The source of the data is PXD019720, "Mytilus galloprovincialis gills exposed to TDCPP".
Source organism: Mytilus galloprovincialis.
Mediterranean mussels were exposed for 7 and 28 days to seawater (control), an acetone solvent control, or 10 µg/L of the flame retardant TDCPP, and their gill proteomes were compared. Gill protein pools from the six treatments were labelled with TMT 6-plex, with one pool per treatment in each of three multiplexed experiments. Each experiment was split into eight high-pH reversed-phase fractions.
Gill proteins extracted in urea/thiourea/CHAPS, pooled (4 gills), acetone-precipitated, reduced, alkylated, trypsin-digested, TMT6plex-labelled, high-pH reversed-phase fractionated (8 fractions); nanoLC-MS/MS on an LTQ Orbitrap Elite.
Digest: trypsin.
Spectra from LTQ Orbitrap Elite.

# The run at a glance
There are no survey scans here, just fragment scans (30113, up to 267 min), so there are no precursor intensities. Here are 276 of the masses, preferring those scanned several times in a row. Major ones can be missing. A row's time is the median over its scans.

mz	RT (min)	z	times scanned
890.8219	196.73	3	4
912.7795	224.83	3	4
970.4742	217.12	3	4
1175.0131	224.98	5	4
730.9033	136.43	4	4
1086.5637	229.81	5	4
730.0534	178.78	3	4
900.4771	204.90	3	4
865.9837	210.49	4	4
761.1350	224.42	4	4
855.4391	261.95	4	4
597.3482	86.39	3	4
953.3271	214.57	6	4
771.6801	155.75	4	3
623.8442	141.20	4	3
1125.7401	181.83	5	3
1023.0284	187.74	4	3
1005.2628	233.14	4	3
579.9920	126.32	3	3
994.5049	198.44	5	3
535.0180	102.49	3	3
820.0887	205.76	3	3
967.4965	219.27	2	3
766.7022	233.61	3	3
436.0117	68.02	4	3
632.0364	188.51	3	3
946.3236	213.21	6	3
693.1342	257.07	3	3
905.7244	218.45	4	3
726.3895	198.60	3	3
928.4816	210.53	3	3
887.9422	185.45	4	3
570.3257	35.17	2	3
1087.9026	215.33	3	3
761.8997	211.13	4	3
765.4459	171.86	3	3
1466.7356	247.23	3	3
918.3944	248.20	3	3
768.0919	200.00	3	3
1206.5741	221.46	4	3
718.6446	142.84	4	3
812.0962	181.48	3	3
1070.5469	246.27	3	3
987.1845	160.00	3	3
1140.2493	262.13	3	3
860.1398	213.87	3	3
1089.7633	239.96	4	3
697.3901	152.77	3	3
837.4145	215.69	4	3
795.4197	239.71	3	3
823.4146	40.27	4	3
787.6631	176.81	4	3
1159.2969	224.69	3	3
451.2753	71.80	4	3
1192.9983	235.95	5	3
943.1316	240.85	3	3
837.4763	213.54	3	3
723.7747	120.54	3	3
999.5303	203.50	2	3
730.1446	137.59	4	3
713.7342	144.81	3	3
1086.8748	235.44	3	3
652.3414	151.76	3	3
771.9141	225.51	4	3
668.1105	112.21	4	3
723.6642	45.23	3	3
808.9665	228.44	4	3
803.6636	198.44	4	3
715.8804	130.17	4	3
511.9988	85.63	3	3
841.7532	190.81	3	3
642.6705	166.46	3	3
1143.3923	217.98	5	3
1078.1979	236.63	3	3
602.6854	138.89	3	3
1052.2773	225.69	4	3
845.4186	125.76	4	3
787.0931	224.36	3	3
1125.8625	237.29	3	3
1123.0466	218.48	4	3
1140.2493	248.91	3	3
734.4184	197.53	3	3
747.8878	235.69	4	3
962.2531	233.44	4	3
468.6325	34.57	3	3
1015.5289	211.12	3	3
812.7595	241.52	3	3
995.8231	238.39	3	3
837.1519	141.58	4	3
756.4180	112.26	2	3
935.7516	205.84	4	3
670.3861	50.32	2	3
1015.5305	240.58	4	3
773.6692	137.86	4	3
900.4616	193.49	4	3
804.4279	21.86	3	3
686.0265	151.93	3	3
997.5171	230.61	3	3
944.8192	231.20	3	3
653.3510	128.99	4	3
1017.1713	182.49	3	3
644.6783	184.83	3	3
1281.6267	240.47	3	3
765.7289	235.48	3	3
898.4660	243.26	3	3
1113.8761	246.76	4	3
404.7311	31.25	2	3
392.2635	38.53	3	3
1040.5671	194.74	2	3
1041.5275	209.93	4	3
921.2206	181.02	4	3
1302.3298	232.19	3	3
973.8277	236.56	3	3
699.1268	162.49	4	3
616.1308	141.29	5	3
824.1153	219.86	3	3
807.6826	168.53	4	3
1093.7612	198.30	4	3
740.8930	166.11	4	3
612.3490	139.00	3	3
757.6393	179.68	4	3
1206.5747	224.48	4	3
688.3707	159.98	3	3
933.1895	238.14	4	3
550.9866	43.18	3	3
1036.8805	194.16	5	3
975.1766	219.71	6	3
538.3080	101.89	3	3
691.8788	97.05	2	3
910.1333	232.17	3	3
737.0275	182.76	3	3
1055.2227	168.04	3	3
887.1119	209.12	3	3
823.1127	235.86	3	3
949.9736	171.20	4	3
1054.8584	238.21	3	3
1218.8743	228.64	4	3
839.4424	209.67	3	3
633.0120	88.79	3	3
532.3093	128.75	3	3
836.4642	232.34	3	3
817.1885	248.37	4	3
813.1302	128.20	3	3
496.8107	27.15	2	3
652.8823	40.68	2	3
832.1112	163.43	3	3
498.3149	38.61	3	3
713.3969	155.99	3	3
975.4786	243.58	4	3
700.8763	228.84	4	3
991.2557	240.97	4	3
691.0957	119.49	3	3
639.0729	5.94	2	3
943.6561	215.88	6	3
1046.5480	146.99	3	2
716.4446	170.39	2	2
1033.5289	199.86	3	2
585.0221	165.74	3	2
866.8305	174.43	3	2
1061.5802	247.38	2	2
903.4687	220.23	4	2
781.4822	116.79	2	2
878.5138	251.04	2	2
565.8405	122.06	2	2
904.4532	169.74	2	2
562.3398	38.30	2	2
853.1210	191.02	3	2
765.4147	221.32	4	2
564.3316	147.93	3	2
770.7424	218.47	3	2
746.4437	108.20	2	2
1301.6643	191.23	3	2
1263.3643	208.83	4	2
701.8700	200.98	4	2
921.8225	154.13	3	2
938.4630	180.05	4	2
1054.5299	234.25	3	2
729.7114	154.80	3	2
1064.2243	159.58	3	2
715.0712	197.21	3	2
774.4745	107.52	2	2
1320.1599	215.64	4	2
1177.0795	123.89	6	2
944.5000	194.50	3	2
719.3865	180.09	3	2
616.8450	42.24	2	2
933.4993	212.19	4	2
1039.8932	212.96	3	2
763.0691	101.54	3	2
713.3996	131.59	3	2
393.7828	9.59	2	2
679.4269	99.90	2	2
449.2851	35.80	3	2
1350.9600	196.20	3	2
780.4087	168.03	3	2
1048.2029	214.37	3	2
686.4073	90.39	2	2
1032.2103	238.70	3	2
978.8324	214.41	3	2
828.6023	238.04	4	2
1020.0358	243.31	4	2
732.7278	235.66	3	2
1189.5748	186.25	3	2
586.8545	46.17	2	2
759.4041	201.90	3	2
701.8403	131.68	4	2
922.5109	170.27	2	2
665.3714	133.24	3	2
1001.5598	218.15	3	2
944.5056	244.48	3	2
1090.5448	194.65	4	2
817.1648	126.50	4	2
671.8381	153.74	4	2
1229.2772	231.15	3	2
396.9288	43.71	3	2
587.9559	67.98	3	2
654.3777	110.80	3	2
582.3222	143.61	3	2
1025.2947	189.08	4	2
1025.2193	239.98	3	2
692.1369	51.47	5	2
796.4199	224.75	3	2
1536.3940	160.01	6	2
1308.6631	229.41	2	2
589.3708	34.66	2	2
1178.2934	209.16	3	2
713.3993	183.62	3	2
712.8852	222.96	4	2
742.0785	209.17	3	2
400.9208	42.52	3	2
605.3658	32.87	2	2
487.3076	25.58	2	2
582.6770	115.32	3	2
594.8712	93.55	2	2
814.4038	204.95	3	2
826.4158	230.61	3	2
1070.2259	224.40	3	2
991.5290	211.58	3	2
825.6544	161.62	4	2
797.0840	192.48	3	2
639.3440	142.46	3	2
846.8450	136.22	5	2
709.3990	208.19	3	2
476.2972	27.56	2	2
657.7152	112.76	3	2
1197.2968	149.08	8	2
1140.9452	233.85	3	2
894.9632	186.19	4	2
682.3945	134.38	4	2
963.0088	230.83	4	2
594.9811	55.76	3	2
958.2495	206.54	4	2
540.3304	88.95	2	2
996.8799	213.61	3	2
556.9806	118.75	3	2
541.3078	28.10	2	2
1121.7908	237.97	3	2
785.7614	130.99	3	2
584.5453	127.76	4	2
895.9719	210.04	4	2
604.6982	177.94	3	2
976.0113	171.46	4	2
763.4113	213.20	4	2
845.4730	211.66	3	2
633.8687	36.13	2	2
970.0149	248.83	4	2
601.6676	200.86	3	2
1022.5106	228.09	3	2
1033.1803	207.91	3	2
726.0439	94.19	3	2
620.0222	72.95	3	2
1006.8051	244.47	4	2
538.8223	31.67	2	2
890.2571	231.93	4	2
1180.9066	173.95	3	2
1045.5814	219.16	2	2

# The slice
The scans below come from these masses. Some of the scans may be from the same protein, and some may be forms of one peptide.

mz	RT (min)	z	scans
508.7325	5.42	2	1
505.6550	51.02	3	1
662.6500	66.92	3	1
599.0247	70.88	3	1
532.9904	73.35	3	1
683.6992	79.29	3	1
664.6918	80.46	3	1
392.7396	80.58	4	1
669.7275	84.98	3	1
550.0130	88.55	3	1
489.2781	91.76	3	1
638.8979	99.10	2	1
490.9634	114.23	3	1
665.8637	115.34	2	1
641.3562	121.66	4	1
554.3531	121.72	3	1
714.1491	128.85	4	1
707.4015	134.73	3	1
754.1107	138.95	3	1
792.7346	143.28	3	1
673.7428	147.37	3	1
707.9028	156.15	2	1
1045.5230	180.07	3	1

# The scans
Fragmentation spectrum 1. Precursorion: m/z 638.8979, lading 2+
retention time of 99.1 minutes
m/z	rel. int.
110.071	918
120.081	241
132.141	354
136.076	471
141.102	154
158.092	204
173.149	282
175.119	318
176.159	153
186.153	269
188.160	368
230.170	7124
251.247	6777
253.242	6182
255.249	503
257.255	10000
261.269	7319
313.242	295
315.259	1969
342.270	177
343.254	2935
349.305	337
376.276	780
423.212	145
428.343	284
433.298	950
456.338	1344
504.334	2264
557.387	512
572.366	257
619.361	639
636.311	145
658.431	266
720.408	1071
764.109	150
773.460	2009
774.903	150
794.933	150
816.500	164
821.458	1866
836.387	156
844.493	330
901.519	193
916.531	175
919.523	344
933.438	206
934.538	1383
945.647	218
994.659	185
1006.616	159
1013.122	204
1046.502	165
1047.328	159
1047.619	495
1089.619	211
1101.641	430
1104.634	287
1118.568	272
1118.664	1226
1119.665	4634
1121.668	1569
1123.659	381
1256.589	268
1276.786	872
Best match: (tmt)-LLTTDAGK(tmt)
Match confidence: secure, 99%
Alternatives: none
From: Cadherin domain-containing protein (MGAL_10B028707, A0A8B6GLY9)
Fragment matches: 230.170 whole tag; 315.259 a1; 343.254 b1; 376.276 y1; 428.343 a2; 433.298 y2; 456.338 b2; 504.334 y3; 557.387 b3; 619.361 y4; 658.431 b4; 720.408 y5; 773.460 b5; 816.500 a6; 821.458 y6; 844.493 b6; 901.519 b7; 916.531 y7-H2O; 934.538 y7; 1276.786 parent

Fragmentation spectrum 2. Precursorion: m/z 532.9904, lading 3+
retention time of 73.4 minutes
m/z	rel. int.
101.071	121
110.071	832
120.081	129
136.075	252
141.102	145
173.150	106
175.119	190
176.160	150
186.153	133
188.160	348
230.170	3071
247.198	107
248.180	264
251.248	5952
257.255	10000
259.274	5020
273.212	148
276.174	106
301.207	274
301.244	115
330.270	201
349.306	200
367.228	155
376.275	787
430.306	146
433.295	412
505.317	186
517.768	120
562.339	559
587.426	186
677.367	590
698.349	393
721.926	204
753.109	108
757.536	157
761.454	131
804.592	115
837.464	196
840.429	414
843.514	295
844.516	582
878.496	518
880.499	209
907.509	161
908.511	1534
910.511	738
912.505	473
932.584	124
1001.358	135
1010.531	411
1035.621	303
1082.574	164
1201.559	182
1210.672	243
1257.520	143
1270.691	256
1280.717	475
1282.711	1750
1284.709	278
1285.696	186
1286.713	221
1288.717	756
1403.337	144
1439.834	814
Best match: (tmt)-K(tmt)GLYDEGK(tmt)
Match confidence: probable, 90%
Alternatives: none
From: Transglutaminase 1 (MGAL_10B017019, A0A8B6CK43)
Fragment matches: 136.075 Imm-Y; 230.170 whole tag; 376.275 y1; 433.295 y2; 562.339 y3; 587.426 b1; 677.367 y4; 757.536 b3; 840.429 y5; 1010.531 y7; 1035.621 b5

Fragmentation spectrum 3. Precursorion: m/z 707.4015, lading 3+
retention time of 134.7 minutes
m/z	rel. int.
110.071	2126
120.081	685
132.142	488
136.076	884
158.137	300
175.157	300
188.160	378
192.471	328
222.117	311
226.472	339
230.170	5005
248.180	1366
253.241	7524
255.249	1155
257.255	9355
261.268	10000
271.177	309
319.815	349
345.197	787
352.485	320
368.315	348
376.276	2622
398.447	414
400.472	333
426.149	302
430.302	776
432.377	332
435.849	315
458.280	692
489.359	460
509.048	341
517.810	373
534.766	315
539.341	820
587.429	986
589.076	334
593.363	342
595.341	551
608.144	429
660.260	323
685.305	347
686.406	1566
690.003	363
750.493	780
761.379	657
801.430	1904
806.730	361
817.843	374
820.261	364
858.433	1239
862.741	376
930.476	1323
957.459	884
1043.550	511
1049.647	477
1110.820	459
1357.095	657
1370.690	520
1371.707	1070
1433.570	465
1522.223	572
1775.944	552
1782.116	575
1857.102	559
Best match: (tmt)-K(tmt)YPETLEDFYK(tmt)
Match confidence: secure, 99%
Alternatives: none
From: Telomerase protein component 1 (MGAL_10B058065, A0A8B6GUY8)
Fragment matches: 120.081 Imm-F; 136.076 Imm-Y; 230.170 whole tag; 376.276 y1; 539.341 y2; 587.429 b1; 686.406 y3; 750.493 b2; 801.430 y4; 930.476 y5; 1043.550 y6; 1370.690 y9

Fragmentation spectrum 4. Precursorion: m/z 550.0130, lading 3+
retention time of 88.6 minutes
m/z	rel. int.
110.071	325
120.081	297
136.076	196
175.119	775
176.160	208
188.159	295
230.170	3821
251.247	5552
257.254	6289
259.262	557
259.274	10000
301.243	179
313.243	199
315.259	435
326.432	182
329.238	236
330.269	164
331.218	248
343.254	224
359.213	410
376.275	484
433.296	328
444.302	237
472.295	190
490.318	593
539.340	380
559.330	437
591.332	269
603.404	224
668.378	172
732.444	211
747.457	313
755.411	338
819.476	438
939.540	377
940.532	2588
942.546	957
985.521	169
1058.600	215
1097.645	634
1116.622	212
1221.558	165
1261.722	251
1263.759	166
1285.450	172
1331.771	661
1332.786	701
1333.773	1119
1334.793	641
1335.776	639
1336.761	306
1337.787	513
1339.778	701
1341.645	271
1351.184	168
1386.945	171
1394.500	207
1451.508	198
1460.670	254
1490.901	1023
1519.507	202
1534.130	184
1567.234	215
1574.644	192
Best match: (tmt)-ELK(tmt)SELGGK(tmt)
Match confidence: favoured, 70%
Alternatives: (tmt)-EIK(tmt)SELGGK(tmt) (outside chance, 15%)
From: Annexin (MGAL_10B077544, A0A8B6CAA6)
Fragment matches for the leading candidate: 230.170 whole tag; 331.218 a1; 359.213 b1; 376.275 y1; 433.296 y2; 444.302 a2; 472.295 b2; 490.318 y3; 603.404 y4; 732.444 y5; 819.476 y6

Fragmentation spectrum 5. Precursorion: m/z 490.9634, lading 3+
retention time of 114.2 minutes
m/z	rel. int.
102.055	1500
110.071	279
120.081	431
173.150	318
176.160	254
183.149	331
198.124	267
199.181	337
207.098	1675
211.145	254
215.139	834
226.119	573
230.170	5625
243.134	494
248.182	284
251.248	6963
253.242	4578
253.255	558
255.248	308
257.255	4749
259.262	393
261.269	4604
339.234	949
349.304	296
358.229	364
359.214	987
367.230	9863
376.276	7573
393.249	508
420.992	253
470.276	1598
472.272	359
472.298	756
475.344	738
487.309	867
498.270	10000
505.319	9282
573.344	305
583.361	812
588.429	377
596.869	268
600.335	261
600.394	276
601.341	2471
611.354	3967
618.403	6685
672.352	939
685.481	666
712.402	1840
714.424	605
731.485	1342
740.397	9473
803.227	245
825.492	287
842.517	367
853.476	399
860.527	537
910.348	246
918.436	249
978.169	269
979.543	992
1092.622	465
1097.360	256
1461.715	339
Best match: (tmt)-HMIEILEK(tmt)
Match confidence: secure, 98%
Alternatives: none
From: EF-hand domain-containing protein (MGAL_10B030447, A0A8B6F888)
Fragment matches: 102.055 Imm-E; 110.071 Imm-H; 215.139 internal-IE-CO; 230.170 whole tag; 243.134 internal-IE; 339.234 a1; 367.230 b1; 376.276 y1; 470.276 a2; 487.309 y6++; 498.270 b2; 505.319 y2; 583.361 a3; 600.394 y3-H2O; 611.354 b3; 618.403 y3; 712.402 a4; 731.485 y4; 740.397 b4; 825.492 a5; 842.517 y5-H2O; 853.476 b5; 860.527 y5

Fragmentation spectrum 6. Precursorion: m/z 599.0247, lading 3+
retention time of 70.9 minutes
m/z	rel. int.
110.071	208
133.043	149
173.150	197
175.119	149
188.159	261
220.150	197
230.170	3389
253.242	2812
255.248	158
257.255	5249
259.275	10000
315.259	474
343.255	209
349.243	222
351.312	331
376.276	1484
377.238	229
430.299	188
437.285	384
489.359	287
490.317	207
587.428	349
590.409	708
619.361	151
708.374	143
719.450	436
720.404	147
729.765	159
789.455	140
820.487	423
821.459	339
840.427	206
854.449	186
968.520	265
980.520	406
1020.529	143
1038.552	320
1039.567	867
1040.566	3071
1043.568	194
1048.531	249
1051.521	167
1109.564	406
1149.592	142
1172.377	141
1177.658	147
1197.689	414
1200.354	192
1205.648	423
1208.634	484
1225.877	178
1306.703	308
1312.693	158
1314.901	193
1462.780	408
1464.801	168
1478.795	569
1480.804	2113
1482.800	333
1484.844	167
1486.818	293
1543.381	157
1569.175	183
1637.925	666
Best match: (tmt)-K(tmt)VEC(cam)TETIK(tmt)
Match confidence: probable, 90%
Alternatives: none
From: Mitochondria-eating protein C-terminal domain-containing protein (MGAL_10B001348, A0A8B6FQ96)
Fragment matches: 133.043 Imm-C(cam); 230.170 whole tag; 376.276 y1; 489.359 y2; 587.428 b1; 590.409 y3; 719.450 y4; 820.487 y5; 980.520 y6; 1109.564 y7; 1177.658 a6; 1205.648 b6; 1208.634 y8; 1306.703 b7

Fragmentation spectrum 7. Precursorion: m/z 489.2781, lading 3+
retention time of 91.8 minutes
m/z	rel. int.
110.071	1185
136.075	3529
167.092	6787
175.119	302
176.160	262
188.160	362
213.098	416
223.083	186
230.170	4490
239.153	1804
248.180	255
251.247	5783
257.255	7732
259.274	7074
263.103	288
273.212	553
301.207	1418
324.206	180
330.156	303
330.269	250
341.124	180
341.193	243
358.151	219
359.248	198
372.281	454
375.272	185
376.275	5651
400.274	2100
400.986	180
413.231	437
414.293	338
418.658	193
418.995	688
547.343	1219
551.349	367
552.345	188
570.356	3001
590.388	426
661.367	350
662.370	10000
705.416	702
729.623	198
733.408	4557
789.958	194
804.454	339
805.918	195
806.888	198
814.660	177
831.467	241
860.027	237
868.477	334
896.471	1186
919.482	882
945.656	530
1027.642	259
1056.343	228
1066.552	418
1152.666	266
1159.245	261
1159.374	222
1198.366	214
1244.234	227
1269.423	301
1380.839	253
Best match: (tmt)-AVFDAYH(cam)K(tmt)
Match confidence: probable, 90%
Alternatives: none
From: Annexin (MGAL_10B077544, A0A8B6CAA6)
Fragment matches: 110.071 Imm-H; 136.075 Imm-Y; 230.170 whole tag; 263.103 internal-FD; 273.212 a1; 301.207 b1; 330.156 internal-YH(cam)-CO; 358.151 internal-YH(cam); 359.248 y1-NH3; 372.281 a2; 376.275 y1; 400.274 b2; 547.343 b3; 552.345 y2-H2O; 570.356 y2; 662.370 b4; 705.416 a5; 733.408 b5; 804.454 y4; 868.477 a6; 896.471 b6; 919.482 y5; 1066.552 y6

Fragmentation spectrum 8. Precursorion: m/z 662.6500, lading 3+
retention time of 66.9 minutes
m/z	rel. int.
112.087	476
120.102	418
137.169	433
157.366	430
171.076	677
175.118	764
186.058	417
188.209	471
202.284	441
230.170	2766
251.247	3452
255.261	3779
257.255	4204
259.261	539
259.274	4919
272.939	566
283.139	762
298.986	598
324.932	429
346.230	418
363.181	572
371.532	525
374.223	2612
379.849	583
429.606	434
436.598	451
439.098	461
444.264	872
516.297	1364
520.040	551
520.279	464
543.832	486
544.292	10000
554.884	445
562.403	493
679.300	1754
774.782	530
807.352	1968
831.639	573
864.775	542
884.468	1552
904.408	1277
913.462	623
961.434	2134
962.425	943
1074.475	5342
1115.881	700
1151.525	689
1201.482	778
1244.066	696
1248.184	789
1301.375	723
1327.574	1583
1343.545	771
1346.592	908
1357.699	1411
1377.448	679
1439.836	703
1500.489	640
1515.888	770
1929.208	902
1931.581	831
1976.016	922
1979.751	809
Best match: (tmt)-GSP(ox)GPP(ox)GTP(ox)GPQGMQGMR
Match confidence: favoured, 70%
Alternatives: none
From: Collagen, type II, alpha (MGAL_10B034337, A0A8B6FD83), if the peptide is right
Fragment matches: 112.087 Imm-R-NH3; 175.118 y1; 230.170 whole tag; 283.139 internal-GPQ; 346.230 a2; 363.181 y3; 374.223 b2; 516.297 a4; 544.292 b4; 679.300 y6; 807.352 y7; 904.408 y8; 961.434 y9; 1074.475 y10; 1327.574 y13-H2O

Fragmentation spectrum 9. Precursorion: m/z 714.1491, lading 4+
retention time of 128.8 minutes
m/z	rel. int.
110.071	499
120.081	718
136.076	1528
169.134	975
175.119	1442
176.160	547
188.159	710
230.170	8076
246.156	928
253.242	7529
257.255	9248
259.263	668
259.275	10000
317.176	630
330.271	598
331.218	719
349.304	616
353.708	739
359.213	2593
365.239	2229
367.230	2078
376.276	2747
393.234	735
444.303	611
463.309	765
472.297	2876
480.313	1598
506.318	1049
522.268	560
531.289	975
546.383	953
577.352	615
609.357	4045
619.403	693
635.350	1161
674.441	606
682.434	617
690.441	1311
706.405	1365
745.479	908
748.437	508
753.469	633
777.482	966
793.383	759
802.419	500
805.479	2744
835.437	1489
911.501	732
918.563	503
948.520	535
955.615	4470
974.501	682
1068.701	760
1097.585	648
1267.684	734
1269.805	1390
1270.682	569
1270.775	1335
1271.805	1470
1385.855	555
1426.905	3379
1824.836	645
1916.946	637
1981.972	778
Best match: (tmt)-HLEPVINNTDK(tmt)WLEENSK(tmt)
Match confidence: secure, 99%
Alternatives: none
From: 3-hydroxyanthranilate 3,4-dioxygenase (MGAL_10B064668, A0A8B6H4A0)
Fragment matches: 110.071 Imm-H; 230.170 whole tag; 353.708 b4++; 367.230 b1; 376.276 y1; 463.309 y2; 480.313 b2; 577.352 y3; 609.357 b3; 706.405 b4; 777.482 a5; 805.479 b5; 835.437 y5; 911.501 y11++; 918.563 b6; 948.520 y6

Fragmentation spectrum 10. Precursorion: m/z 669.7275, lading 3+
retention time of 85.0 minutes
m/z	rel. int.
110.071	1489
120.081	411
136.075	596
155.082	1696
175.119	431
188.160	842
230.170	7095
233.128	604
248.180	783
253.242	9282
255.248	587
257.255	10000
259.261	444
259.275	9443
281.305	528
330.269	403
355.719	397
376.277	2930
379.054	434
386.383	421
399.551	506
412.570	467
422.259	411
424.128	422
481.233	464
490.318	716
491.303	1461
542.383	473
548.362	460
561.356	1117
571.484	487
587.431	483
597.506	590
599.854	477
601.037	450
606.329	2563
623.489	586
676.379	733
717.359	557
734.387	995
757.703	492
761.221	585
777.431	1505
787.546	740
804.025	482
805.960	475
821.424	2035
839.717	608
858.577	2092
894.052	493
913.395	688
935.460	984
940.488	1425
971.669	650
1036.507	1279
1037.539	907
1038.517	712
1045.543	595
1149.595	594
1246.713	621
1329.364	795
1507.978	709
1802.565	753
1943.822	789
Best match: (tmt)-K(tmt)LSAITNSQDDK(tmt)
Match confidence: secure, 99%
Alternatives: none
From: Transglutaminase 1 (MGAL_10B017019, A0A8B6CK43)
Fragment matches: 230.170 whole tag; 376.277 y1; 491.303 y2; 587.431 b1; 606.329 y3; 717.359 y4-NH3; 734.387 y4; 787.546 b3; 821.424 y5; 858.577 b4; 935.460 y6; 971.669 b5; 1036.507 y7; 1149.595 y8

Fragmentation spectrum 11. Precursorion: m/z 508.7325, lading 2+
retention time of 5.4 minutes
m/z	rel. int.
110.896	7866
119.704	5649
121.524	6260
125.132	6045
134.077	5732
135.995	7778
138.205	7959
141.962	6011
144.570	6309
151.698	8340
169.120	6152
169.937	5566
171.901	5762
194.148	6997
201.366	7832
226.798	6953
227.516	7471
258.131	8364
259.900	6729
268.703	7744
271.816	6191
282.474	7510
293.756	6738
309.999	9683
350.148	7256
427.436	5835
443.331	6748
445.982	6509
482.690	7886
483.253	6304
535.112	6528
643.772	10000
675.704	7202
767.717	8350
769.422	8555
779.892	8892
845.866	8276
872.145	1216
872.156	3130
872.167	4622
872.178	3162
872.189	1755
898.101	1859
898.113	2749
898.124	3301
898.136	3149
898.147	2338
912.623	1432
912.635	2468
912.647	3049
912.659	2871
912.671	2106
Best match: not identified

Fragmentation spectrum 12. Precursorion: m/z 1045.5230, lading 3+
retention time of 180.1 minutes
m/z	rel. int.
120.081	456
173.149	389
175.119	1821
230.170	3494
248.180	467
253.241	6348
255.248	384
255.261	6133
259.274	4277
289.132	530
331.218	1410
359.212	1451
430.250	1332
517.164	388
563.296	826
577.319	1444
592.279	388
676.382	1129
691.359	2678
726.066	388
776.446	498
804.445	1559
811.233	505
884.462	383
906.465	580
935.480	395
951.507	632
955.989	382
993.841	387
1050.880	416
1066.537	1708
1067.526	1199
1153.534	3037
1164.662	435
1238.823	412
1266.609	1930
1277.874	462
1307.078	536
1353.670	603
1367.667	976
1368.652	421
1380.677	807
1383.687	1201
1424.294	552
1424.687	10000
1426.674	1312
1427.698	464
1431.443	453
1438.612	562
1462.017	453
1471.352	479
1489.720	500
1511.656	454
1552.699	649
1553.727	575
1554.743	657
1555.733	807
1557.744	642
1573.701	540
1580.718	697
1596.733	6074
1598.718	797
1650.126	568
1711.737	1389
Best match: (tmt)-EAFNLFDK(tmt)DGDGTISC(cam)TELGTVMR
Match confidence: secure, 99%
Alternatives: none
From: a variant or close relative of Sulfhydryl light chain (MGAL_10B062531, A0A8B6FVU8)
Fragment matches: 120.081 Imm-F; 175.119 y1; 230.170 whole tag; 289.132 y2-NH3; 331.218 a1; 359.212 b1; 430.250 b2; 563.296 y5; 577.319 b3; 676.382 y6; 691.359 b4; 776.446 a5; 804.445 b5; 906.465 y8; 951.507 b6; 1066.537 b7; 1153.534 y10; 1266.609 y11; 1367.667 y12; 1424.687 y13; 1596.733 y15

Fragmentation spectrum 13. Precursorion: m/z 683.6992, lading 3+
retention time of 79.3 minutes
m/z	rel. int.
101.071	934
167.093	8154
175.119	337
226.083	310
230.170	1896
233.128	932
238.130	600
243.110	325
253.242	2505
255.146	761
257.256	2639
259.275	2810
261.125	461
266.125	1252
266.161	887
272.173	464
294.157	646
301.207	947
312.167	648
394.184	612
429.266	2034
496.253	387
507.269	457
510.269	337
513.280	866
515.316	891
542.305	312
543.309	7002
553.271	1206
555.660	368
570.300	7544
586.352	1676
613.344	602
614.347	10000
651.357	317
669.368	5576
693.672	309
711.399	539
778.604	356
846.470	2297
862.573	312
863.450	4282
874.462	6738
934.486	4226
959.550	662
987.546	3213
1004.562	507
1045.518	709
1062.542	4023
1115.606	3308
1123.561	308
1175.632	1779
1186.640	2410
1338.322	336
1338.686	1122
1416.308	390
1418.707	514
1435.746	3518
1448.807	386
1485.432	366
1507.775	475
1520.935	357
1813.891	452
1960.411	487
Best match: (tmt)-AQNAPYLQAH(cam)VGPSGPR
Match confidence: probable, 90%
Alternatives: none
From: Collagen, type II, alpha (MGAL_10B034337, A0A8B6FD83)
Fragment matches: 101.071 Imm-Q; 175.119 y1; 230.170 whole tag; 233.128 internal-PY-CO; 238.130 internal-AH(cam)-CO; 243.110 internal-QN; 255.146 y2-NH3; 261.125 internal-PY; 266.125 internal-AH(cam); 266.161 internal-H(cam)V-CO; 272.173 y2; 294.157 internal-H(cam)V; 301.207 b1; 312.167 y3-NH3; 394.184 internal-QAH(cam); 429.266 b2; 496.253 y5-NH3; 507.269 internal-LQAH(cam); 513.280 y5; 515.316 a3; 543.309 b3; 553.271 y6-NH3; 570.300 y6; 586.352 a4; 614.347 b4; 651.357 y7-H2O; 669.368 y7; 711.399 b5; 846.470 a6; 863.450 y8; 874.462 b6; 934.486 y9; 959.550 a7; 987.546 b7; 1045.518 y10-NH3; 1062.542 y10; 1115.606 b8; 1175.632 y11; 1186.640 b9; 1338.686 y12; 1418.707 y13-NH3; 1435.746 y13

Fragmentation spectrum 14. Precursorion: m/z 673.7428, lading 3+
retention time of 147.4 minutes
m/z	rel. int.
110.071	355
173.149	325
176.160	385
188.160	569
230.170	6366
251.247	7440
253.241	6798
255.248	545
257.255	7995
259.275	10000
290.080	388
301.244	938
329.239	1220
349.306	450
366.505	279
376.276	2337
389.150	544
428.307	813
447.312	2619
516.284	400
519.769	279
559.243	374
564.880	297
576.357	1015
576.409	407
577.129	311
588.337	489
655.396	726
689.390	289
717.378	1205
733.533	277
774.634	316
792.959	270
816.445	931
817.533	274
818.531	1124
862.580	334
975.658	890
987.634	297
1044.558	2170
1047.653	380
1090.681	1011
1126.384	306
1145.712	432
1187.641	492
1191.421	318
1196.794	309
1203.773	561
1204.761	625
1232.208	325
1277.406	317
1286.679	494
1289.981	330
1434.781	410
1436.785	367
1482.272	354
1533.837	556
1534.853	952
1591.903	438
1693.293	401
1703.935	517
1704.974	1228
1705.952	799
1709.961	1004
Best match: (tmt)-VVC(cam)EVLDLEK(tmt)K(tmt)
Match confidence: secure, 99%
Alternatives: none
From: Protein DEK (MGAL_10B037649, A0A8B6DCF7)
Fragment matches: 230.170 whole tag; 301.244 a1; 329.239 b1; 376.276 y1; 428.307 b2; 588.337 b3; 717.378 b4; 733.533 y2; 816.445 b5; 862.580 y3; 975.658 y4; 1044.558 b7; 1090.681 y5; 1203.773 y6; 1286.679 b9; 1591.903 y9

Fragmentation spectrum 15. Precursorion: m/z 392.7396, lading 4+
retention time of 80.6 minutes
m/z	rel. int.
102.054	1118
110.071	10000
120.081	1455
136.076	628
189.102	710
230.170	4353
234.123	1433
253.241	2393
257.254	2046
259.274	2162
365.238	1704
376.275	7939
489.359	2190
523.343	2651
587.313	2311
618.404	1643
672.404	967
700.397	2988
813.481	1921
Best match: (tmt)-YHGILHEIK(tmt)
Match confidence: secure, 99%
Alternatives: none
From: Transmembrane protein 143 (MGAL_10B009482, A0A8B6FQ82)
Fragment matches: 102.054 Imm-E; 110.071 Imm-H; 136.076 Imm-Y; 230.170 whole tag; 365.238 a1; 376.275 y1; 489.359 y2; 587.313 b3; 618.404 y3; 672.404 a4; 700.397 b4; 813.481 b5

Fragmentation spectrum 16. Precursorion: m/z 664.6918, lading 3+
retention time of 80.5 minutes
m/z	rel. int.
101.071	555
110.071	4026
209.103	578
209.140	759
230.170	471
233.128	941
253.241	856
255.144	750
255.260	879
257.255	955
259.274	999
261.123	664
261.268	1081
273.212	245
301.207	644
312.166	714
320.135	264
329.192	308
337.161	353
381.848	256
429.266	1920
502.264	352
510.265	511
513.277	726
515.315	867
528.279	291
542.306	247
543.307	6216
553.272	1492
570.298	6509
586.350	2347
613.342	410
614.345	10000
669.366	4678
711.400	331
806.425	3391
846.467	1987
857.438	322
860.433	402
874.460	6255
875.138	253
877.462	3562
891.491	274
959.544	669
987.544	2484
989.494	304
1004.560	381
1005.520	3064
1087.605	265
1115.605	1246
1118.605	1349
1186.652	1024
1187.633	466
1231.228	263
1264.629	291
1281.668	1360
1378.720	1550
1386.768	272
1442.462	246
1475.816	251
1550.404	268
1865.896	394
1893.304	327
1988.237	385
Compared with scan 13, this peptide measures about 57.02 Da lighter. Shared peaks include that scan's b4, b5, b6, b7, b8, y5, y6 and y7. Moved by the same mass: that scan's y8 to 806.425, y9 to 877.462, y10 to 1005.520, y11 to 1118.605, y12 to 1281.668.
Best match: (tmt)-AQNAPYLQAHVGPSGPR
Match confidence: secure, 99%
Alternatives: none
From: Collagen, type II, alpha (MGAL_10B034337, A0A8B6FD83)
Fragment matches: 101.071 Imm-Q; 110.071 Imm-H; 209.103 internal-AH; 230.170 whole tag; 233.128 internal-PY-CO; 255.144 y2-NH3; 261.123 internal-PY; 273.212 a1; 301.207 b1; 312.166 y3-NH3; 329.192 y3; 337.161 internal-QAH; 429.266 b2; 502.264 internal-PYLQ; 513.277 y5; 515.315 a3; 543.307 b3; 553.272 y6-NH3; 570.298 y6; 586.350 a4; 614.345 b4; 669.366 y7; 711.400 b5; 806.425 y8; 846.467 a6; 857.438 b6-NH3; 860.433 y9-NH3; 874.460 b6; 877.462 y9; 959.544 a7; 987.544 b7; 1005.520 y10; 1087.605 a8; 1115.605 b8; 1118.605 y11; 1281.668 y12; 1378.720 y13

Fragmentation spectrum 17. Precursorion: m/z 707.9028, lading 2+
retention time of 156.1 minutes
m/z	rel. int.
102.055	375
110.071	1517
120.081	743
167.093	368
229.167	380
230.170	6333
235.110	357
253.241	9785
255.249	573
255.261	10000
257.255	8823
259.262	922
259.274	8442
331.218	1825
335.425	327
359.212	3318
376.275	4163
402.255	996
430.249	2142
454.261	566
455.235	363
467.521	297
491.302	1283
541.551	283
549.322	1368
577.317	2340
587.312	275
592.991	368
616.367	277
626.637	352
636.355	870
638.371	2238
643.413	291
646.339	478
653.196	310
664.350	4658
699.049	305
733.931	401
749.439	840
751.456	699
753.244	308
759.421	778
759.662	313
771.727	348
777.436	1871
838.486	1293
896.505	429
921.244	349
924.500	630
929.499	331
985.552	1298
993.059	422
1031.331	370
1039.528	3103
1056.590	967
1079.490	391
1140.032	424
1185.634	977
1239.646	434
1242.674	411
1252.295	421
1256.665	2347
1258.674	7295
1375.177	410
Best match: (tmt)-EAFSLFDK(tmt)
Match confidence: secure, 99%
Alternatives: none
From: Sulfhydryl light chain (MGAL_10B062531, A0A8B6FVU8)
Fragment matches: 102.055 Imm-E; 120.081 Imm-F; 230.170 whole tag; 331.218 a1; 359.212 b1; 376.275 y1; 402.255 a2; 430.249 b2; 491.302 y2; 549.322 a3; 577.317 b3; 636.355 a4; 638.371 y3; 646.339 b4-H2O; 664.350 b4; 749.439 a5; 751.456 y4; 759.421 b5-H2O; 777.436 b5; 838.486 y5; 896.505 a6; 924.500 b6; 985.552 y6; 1039.528 b7; 1056.590 y7

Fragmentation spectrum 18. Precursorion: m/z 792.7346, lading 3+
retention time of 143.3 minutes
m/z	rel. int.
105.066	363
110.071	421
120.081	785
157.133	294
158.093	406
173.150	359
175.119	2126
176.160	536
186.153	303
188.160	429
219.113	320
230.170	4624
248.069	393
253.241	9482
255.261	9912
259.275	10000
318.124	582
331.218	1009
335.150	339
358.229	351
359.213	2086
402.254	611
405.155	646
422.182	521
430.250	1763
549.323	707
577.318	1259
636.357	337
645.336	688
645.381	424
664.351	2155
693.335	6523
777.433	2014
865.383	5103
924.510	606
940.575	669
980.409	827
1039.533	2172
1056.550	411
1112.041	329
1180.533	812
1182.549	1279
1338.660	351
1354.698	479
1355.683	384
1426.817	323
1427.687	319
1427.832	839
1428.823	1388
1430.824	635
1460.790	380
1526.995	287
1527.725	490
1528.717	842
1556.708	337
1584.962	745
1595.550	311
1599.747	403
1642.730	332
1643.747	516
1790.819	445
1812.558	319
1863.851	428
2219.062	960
Against scan 17, the neutral mass is about 961.39 Da heavier. Recurring here: that scan's b1, b2, b3, b4, b5, b6 and b7.
Best match: (tmt)-EAFSLFDK(tmt)DGDGTISC(cam)R
Match confidence: secure, 99%
Alternatives: none
From: a variant or close relative of Sulfhydryl light chain (MGAL_10B062531, A0A8B6FVU8)
Fragment matches: 120.081 Imm-F; 158.093 y1-NH3; 175.119 y1; 230.170 whole tag; 318.124 y2-NH3; 331.218 a1; 335.150 y2; 359.213 b1; 402.254 a2; 405.155 y3-NH3; 422.182 y3; 430.250 b2; 549.323 a3; 577.318 b3; 636.357 a4; 645.336 internal-DK(tmt)DG; 664.351 b4; 693.335 y6; 777.433 b5; 865.383 y8; 924.510 b6; 980.409 y9; 1039.533 b7

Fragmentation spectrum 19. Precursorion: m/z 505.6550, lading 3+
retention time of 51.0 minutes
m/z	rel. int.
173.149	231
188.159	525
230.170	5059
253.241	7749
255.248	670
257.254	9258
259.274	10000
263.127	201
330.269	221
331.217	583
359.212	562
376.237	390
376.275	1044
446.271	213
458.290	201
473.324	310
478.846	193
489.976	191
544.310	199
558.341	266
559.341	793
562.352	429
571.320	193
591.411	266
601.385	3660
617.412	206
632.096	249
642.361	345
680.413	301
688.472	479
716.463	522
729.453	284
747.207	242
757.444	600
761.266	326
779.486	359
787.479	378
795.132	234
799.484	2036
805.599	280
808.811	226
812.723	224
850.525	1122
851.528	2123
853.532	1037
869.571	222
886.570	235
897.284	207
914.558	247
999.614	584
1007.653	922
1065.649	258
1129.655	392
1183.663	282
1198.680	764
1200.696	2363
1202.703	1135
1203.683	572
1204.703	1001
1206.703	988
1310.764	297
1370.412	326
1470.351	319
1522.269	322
Best match: unidentified

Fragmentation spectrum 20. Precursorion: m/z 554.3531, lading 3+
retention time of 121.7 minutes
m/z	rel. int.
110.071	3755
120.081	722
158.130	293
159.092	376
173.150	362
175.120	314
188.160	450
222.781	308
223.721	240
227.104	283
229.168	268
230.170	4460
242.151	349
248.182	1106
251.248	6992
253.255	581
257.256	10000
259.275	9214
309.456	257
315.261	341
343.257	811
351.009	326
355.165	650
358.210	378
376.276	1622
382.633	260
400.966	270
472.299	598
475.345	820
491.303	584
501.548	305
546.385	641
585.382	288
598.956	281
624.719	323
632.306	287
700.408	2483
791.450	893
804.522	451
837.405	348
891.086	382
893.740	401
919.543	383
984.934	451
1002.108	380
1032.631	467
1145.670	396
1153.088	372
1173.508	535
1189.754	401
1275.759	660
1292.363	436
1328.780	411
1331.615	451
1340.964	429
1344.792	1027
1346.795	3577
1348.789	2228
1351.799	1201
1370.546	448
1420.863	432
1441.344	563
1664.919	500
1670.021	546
Best match: (tmt)-LEIDIK(tmt)DK(tmt)
Match confidence: probable, 85%
Alternatives: none
From: Telomerase protein component 1 (MGAL_10B058065, A0A8B6GUY8)
Fragment matches: 230.170 whole tag; 315.261 a1; 343.257 b1; 376.276 y1; 472.299 b2; 491.303 y2; 585.382 b3; 700.408 b4; 1189.754 y6

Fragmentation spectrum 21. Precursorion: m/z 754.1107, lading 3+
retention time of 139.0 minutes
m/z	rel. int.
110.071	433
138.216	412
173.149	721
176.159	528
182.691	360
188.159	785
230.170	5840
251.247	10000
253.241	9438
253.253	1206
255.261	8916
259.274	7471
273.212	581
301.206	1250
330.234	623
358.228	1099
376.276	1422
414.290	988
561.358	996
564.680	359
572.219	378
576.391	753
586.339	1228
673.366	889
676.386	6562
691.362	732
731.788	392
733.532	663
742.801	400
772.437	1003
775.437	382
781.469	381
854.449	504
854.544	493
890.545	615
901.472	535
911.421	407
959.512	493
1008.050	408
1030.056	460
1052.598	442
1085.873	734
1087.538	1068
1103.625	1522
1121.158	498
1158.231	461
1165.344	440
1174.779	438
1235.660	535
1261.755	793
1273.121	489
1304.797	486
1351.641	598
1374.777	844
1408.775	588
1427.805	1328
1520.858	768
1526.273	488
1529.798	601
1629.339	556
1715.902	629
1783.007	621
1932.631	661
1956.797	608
Best match: (tmt)-ALFDPINPDK(tmt)DTVK(tmt)
Match confidence: secure, 99%
Alternatives: none
From: Transmembrane protein 143 (MGAL_10B009482, A0A8B6FQ82)
Fragment matches: 230.170 whole tag; 273.212 a1; 301.206 b1; 376.276 y1; 414.290 b2; 561.358 b3; 576.391 y3; 676.386 b4

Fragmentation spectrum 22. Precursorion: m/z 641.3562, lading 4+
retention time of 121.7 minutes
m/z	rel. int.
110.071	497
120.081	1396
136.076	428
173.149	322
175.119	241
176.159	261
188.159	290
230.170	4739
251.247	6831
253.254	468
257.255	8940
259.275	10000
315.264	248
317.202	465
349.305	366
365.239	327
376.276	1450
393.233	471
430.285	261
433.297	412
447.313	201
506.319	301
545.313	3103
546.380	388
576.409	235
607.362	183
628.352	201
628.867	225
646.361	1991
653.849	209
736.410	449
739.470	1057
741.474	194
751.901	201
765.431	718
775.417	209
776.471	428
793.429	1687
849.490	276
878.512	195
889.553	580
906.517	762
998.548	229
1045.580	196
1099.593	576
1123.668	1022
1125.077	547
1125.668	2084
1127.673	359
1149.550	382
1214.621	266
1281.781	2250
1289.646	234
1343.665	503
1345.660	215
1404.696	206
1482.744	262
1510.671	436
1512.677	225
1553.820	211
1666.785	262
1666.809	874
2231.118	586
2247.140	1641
Best match: (tmt)-SLDTFIREDTSGDYK(tmt)K(tmt)
Match confidence: secure, 99%
Alternatives: none
From: Annexin (MGAL_10B077544, A0A8B6CAA6)
Fragment matches: 120.081 Imm-F; 136.076 Imm-Y; 230.170 whole tag; 317.202 b1; 376.276 y1; 430.285 b2; 506.319 y4++; 545.313 b3; 628.352 b4-H2O; 628.867 y7++; 646.361 b4; 653.849 b9++; 765.431 a5; 775.417 b5-H2O; 793.429 b5; 878.512 a6; 906.517 b6; 1045.580 b7-NH3; 1289.646 b9-NH3; 1666.809 b13

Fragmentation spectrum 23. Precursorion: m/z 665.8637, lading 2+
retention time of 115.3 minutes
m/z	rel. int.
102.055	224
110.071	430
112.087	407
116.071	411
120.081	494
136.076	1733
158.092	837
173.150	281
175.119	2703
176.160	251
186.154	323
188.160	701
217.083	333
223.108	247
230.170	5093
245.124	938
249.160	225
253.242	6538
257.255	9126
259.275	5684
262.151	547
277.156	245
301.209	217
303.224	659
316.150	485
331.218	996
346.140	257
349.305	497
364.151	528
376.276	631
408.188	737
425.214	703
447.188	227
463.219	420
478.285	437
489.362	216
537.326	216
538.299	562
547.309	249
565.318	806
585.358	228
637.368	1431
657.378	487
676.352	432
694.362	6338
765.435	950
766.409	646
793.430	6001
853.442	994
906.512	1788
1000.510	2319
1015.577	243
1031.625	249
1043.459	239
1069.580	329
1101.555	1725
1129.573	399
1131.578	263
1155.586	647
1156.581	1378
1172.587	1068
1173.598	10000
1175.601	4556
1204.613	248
Best match: (tmt)-TFSEVIYSR
Match confidence: secure, 99%
Alternatives: none
From: Transglutaminase 1 (MGAL_10B017019, A0A8B6CK43)
Fragment matches: 102.055 Imm-E; 112.087 Imm-R-NH3; 120.081 Imm-F; 136.076 Imm-Y; 158.092 y1-NH3; 175.119 y1; 230.170 whole tag; 245.124 y2-NH3; 262.151 y2; 303.224 a1; 316.150 internal-SEV; 331.218 b1; 346.140 internal-FSE-H2O; 364.151 internal-FSE; 408.188 y3-NH3; 425.214 y3; 463.219 internal-FSEV; 478.285 b2; 537.326 a3; 538.299 y4; 547.309 b3-H2O; 565.318 b3; 637.368 y5; 676.352 b4-H2O; 694.362 b4; 765.435 a5; 766.409 y6; 793.430 b5; 853.442 y7; 906.512 b6; 1000.510 y8; 1069.580 b7

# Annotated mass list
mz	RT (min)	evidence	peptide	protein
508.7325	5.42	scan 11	not assigned	-
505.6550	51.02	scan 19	not assigned	-
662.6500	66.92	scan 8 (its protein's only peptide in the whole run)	(tmt)-GSP(ox)GPP(ox)GTP(ox)GPQGMQGMR (uncertain)	Collagen, type II, alpha (A0A8B6FD83), if the peptide is right (rests on one peptide)
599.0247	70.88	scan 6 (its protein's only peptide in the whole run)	(tmt)-K(tmt)VEC(cam)TETIK(tmt)	Mitochondria-eating protein C-terminal domain-containing protein (A0A8B6FQ96) (rests on one peptide)
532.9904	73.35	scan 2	(tmt)-K(tmt)GLYDEGK(tmt)	Transglutaminase 1 (A0A8B6CK43)
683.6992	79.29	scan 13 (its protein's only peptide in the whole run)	(tmt)-AQNAPYLQAH(cam)VGPSGPR	Collagen, type II, alpha (A0A8B6FD83) (rests on one peptide)
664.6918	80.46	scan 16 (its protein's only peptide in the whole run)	(tmt)-AQNAPYLQAHVGPSGPR	Collagen, type II, alpha (A0A8B6FD83) (rests on one peptide)
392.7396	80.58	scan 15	(tmt)-YHGILHEIK(tmt)	Transmembrane protein 143 (A0A8B6FQ82)
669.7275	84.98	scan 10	(tmt)-K(tmt)LSAITNSQDDK(tmt)	Transglutaminase 1 (A0A8B6CK43)
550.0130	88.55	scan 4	(tmt)-ELK(tmt)SELGGK(tmt) (I or L uncertain)	Annexin (A0A8B6CAA6)
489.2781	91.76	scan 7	(tmt)-AVFDAYH(cam)K(tmt)	Annexin (A0A8B6CAA6)
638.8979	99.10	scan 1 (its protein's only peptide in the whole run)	(tmt)-LLTTDAGK(tmt)	Cadherin domain-containing protein (A0A8B6GLY9) (rests on one peptide)
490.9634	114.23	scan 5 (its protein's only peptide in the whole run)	(tmt)-HMIEILEK(tmt)	EF-hand domain-containing protein (A0A8B6F888) (rests on one peptide)
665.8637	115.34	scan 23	(tmt)-TFSEVIYSR	Transglutaminase 1 (A0A8B6CK43)
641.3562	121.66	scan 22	(tmt)-SLDTFIREDTSGDYK(tmt)K(tmt)	Annexin (A0A8B6CAA6)
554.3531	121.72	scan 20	(tmt)-LEIDIK(tmt)DK(tmt)	Telomerase protein component 1 (A0A8B6GUY8)
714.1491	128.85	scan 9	(tmt)-HLEPVINNTDK(tmt)WLEENSK(tmt)	3-hydroxyanthranilate 3,4-dioxygenase (A0A8B6H4A0)
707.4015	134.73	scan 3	(tmt)-K(tmt)YPETLEDFYK(tmt)	Telomerase protein component 1 (A0A8B6GUY8)
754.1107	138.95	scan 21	(tmt)-ALFDPINPDK(tmt)DTVK(tmt)	Transmembrane protein 143 (A0A8B6FQ82)
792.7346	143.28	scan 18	(tmt)-EAFSLFDK(tmt)DGDGTISC(cam)R	a variant or close relative of Sulfhydryl light chain (A0A8B6FVU8)
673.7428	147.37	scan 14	(tmt)-VVC(cam)EVLDLEK(tmt)K(tmt)	Protein DEK (A0A8B6DCF7)
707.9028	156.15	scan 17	(tmt)-EAFSLFDK(tmt)	Sulfhydryl light chain (A0A8B6FVU8)
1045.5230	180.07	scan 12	(tmt)-EAFNLFDK(tmt)DGDGTISC(cam)TELGTVMR	a variant or close relative of Sulfhydryl light chain (A0A8B6FVU8)

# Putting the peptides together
- Scans 2, 10 and 23: 3 peptides of Transglutaminase 1 (MGAL_10B017019, A0A8B6CK43). These scans cover residues 31-39, 212-223 and 466-473 of its 688 residues.
- Scans 3 and 20: 2 peptides of Telomerase protein component 1 (MGAL_10B058065, A0A8B6GUY8). These scans cover residues 250-257 and 561-571 of its 1296 residues.
- Scans 4, 7 and 22: 3 peptides of Annexin (MGAL_10B077544, A0A8B6CAA6). These scans cover residues 222-230, 375-382 and 462-477 of its 488 residues.
- Scans 12, 17 and 18: 3 peptides of Sulfhydryl light chain (MGAL_10B062531, A0A8B6FVU8) or of its close relatives.
- Scans 15 and 21: 2 peptides of Transmembrane protein 143 (MGAL_10B009482, A0A8B6FQ82). These scans cover residues 158-180 of its 543 residues.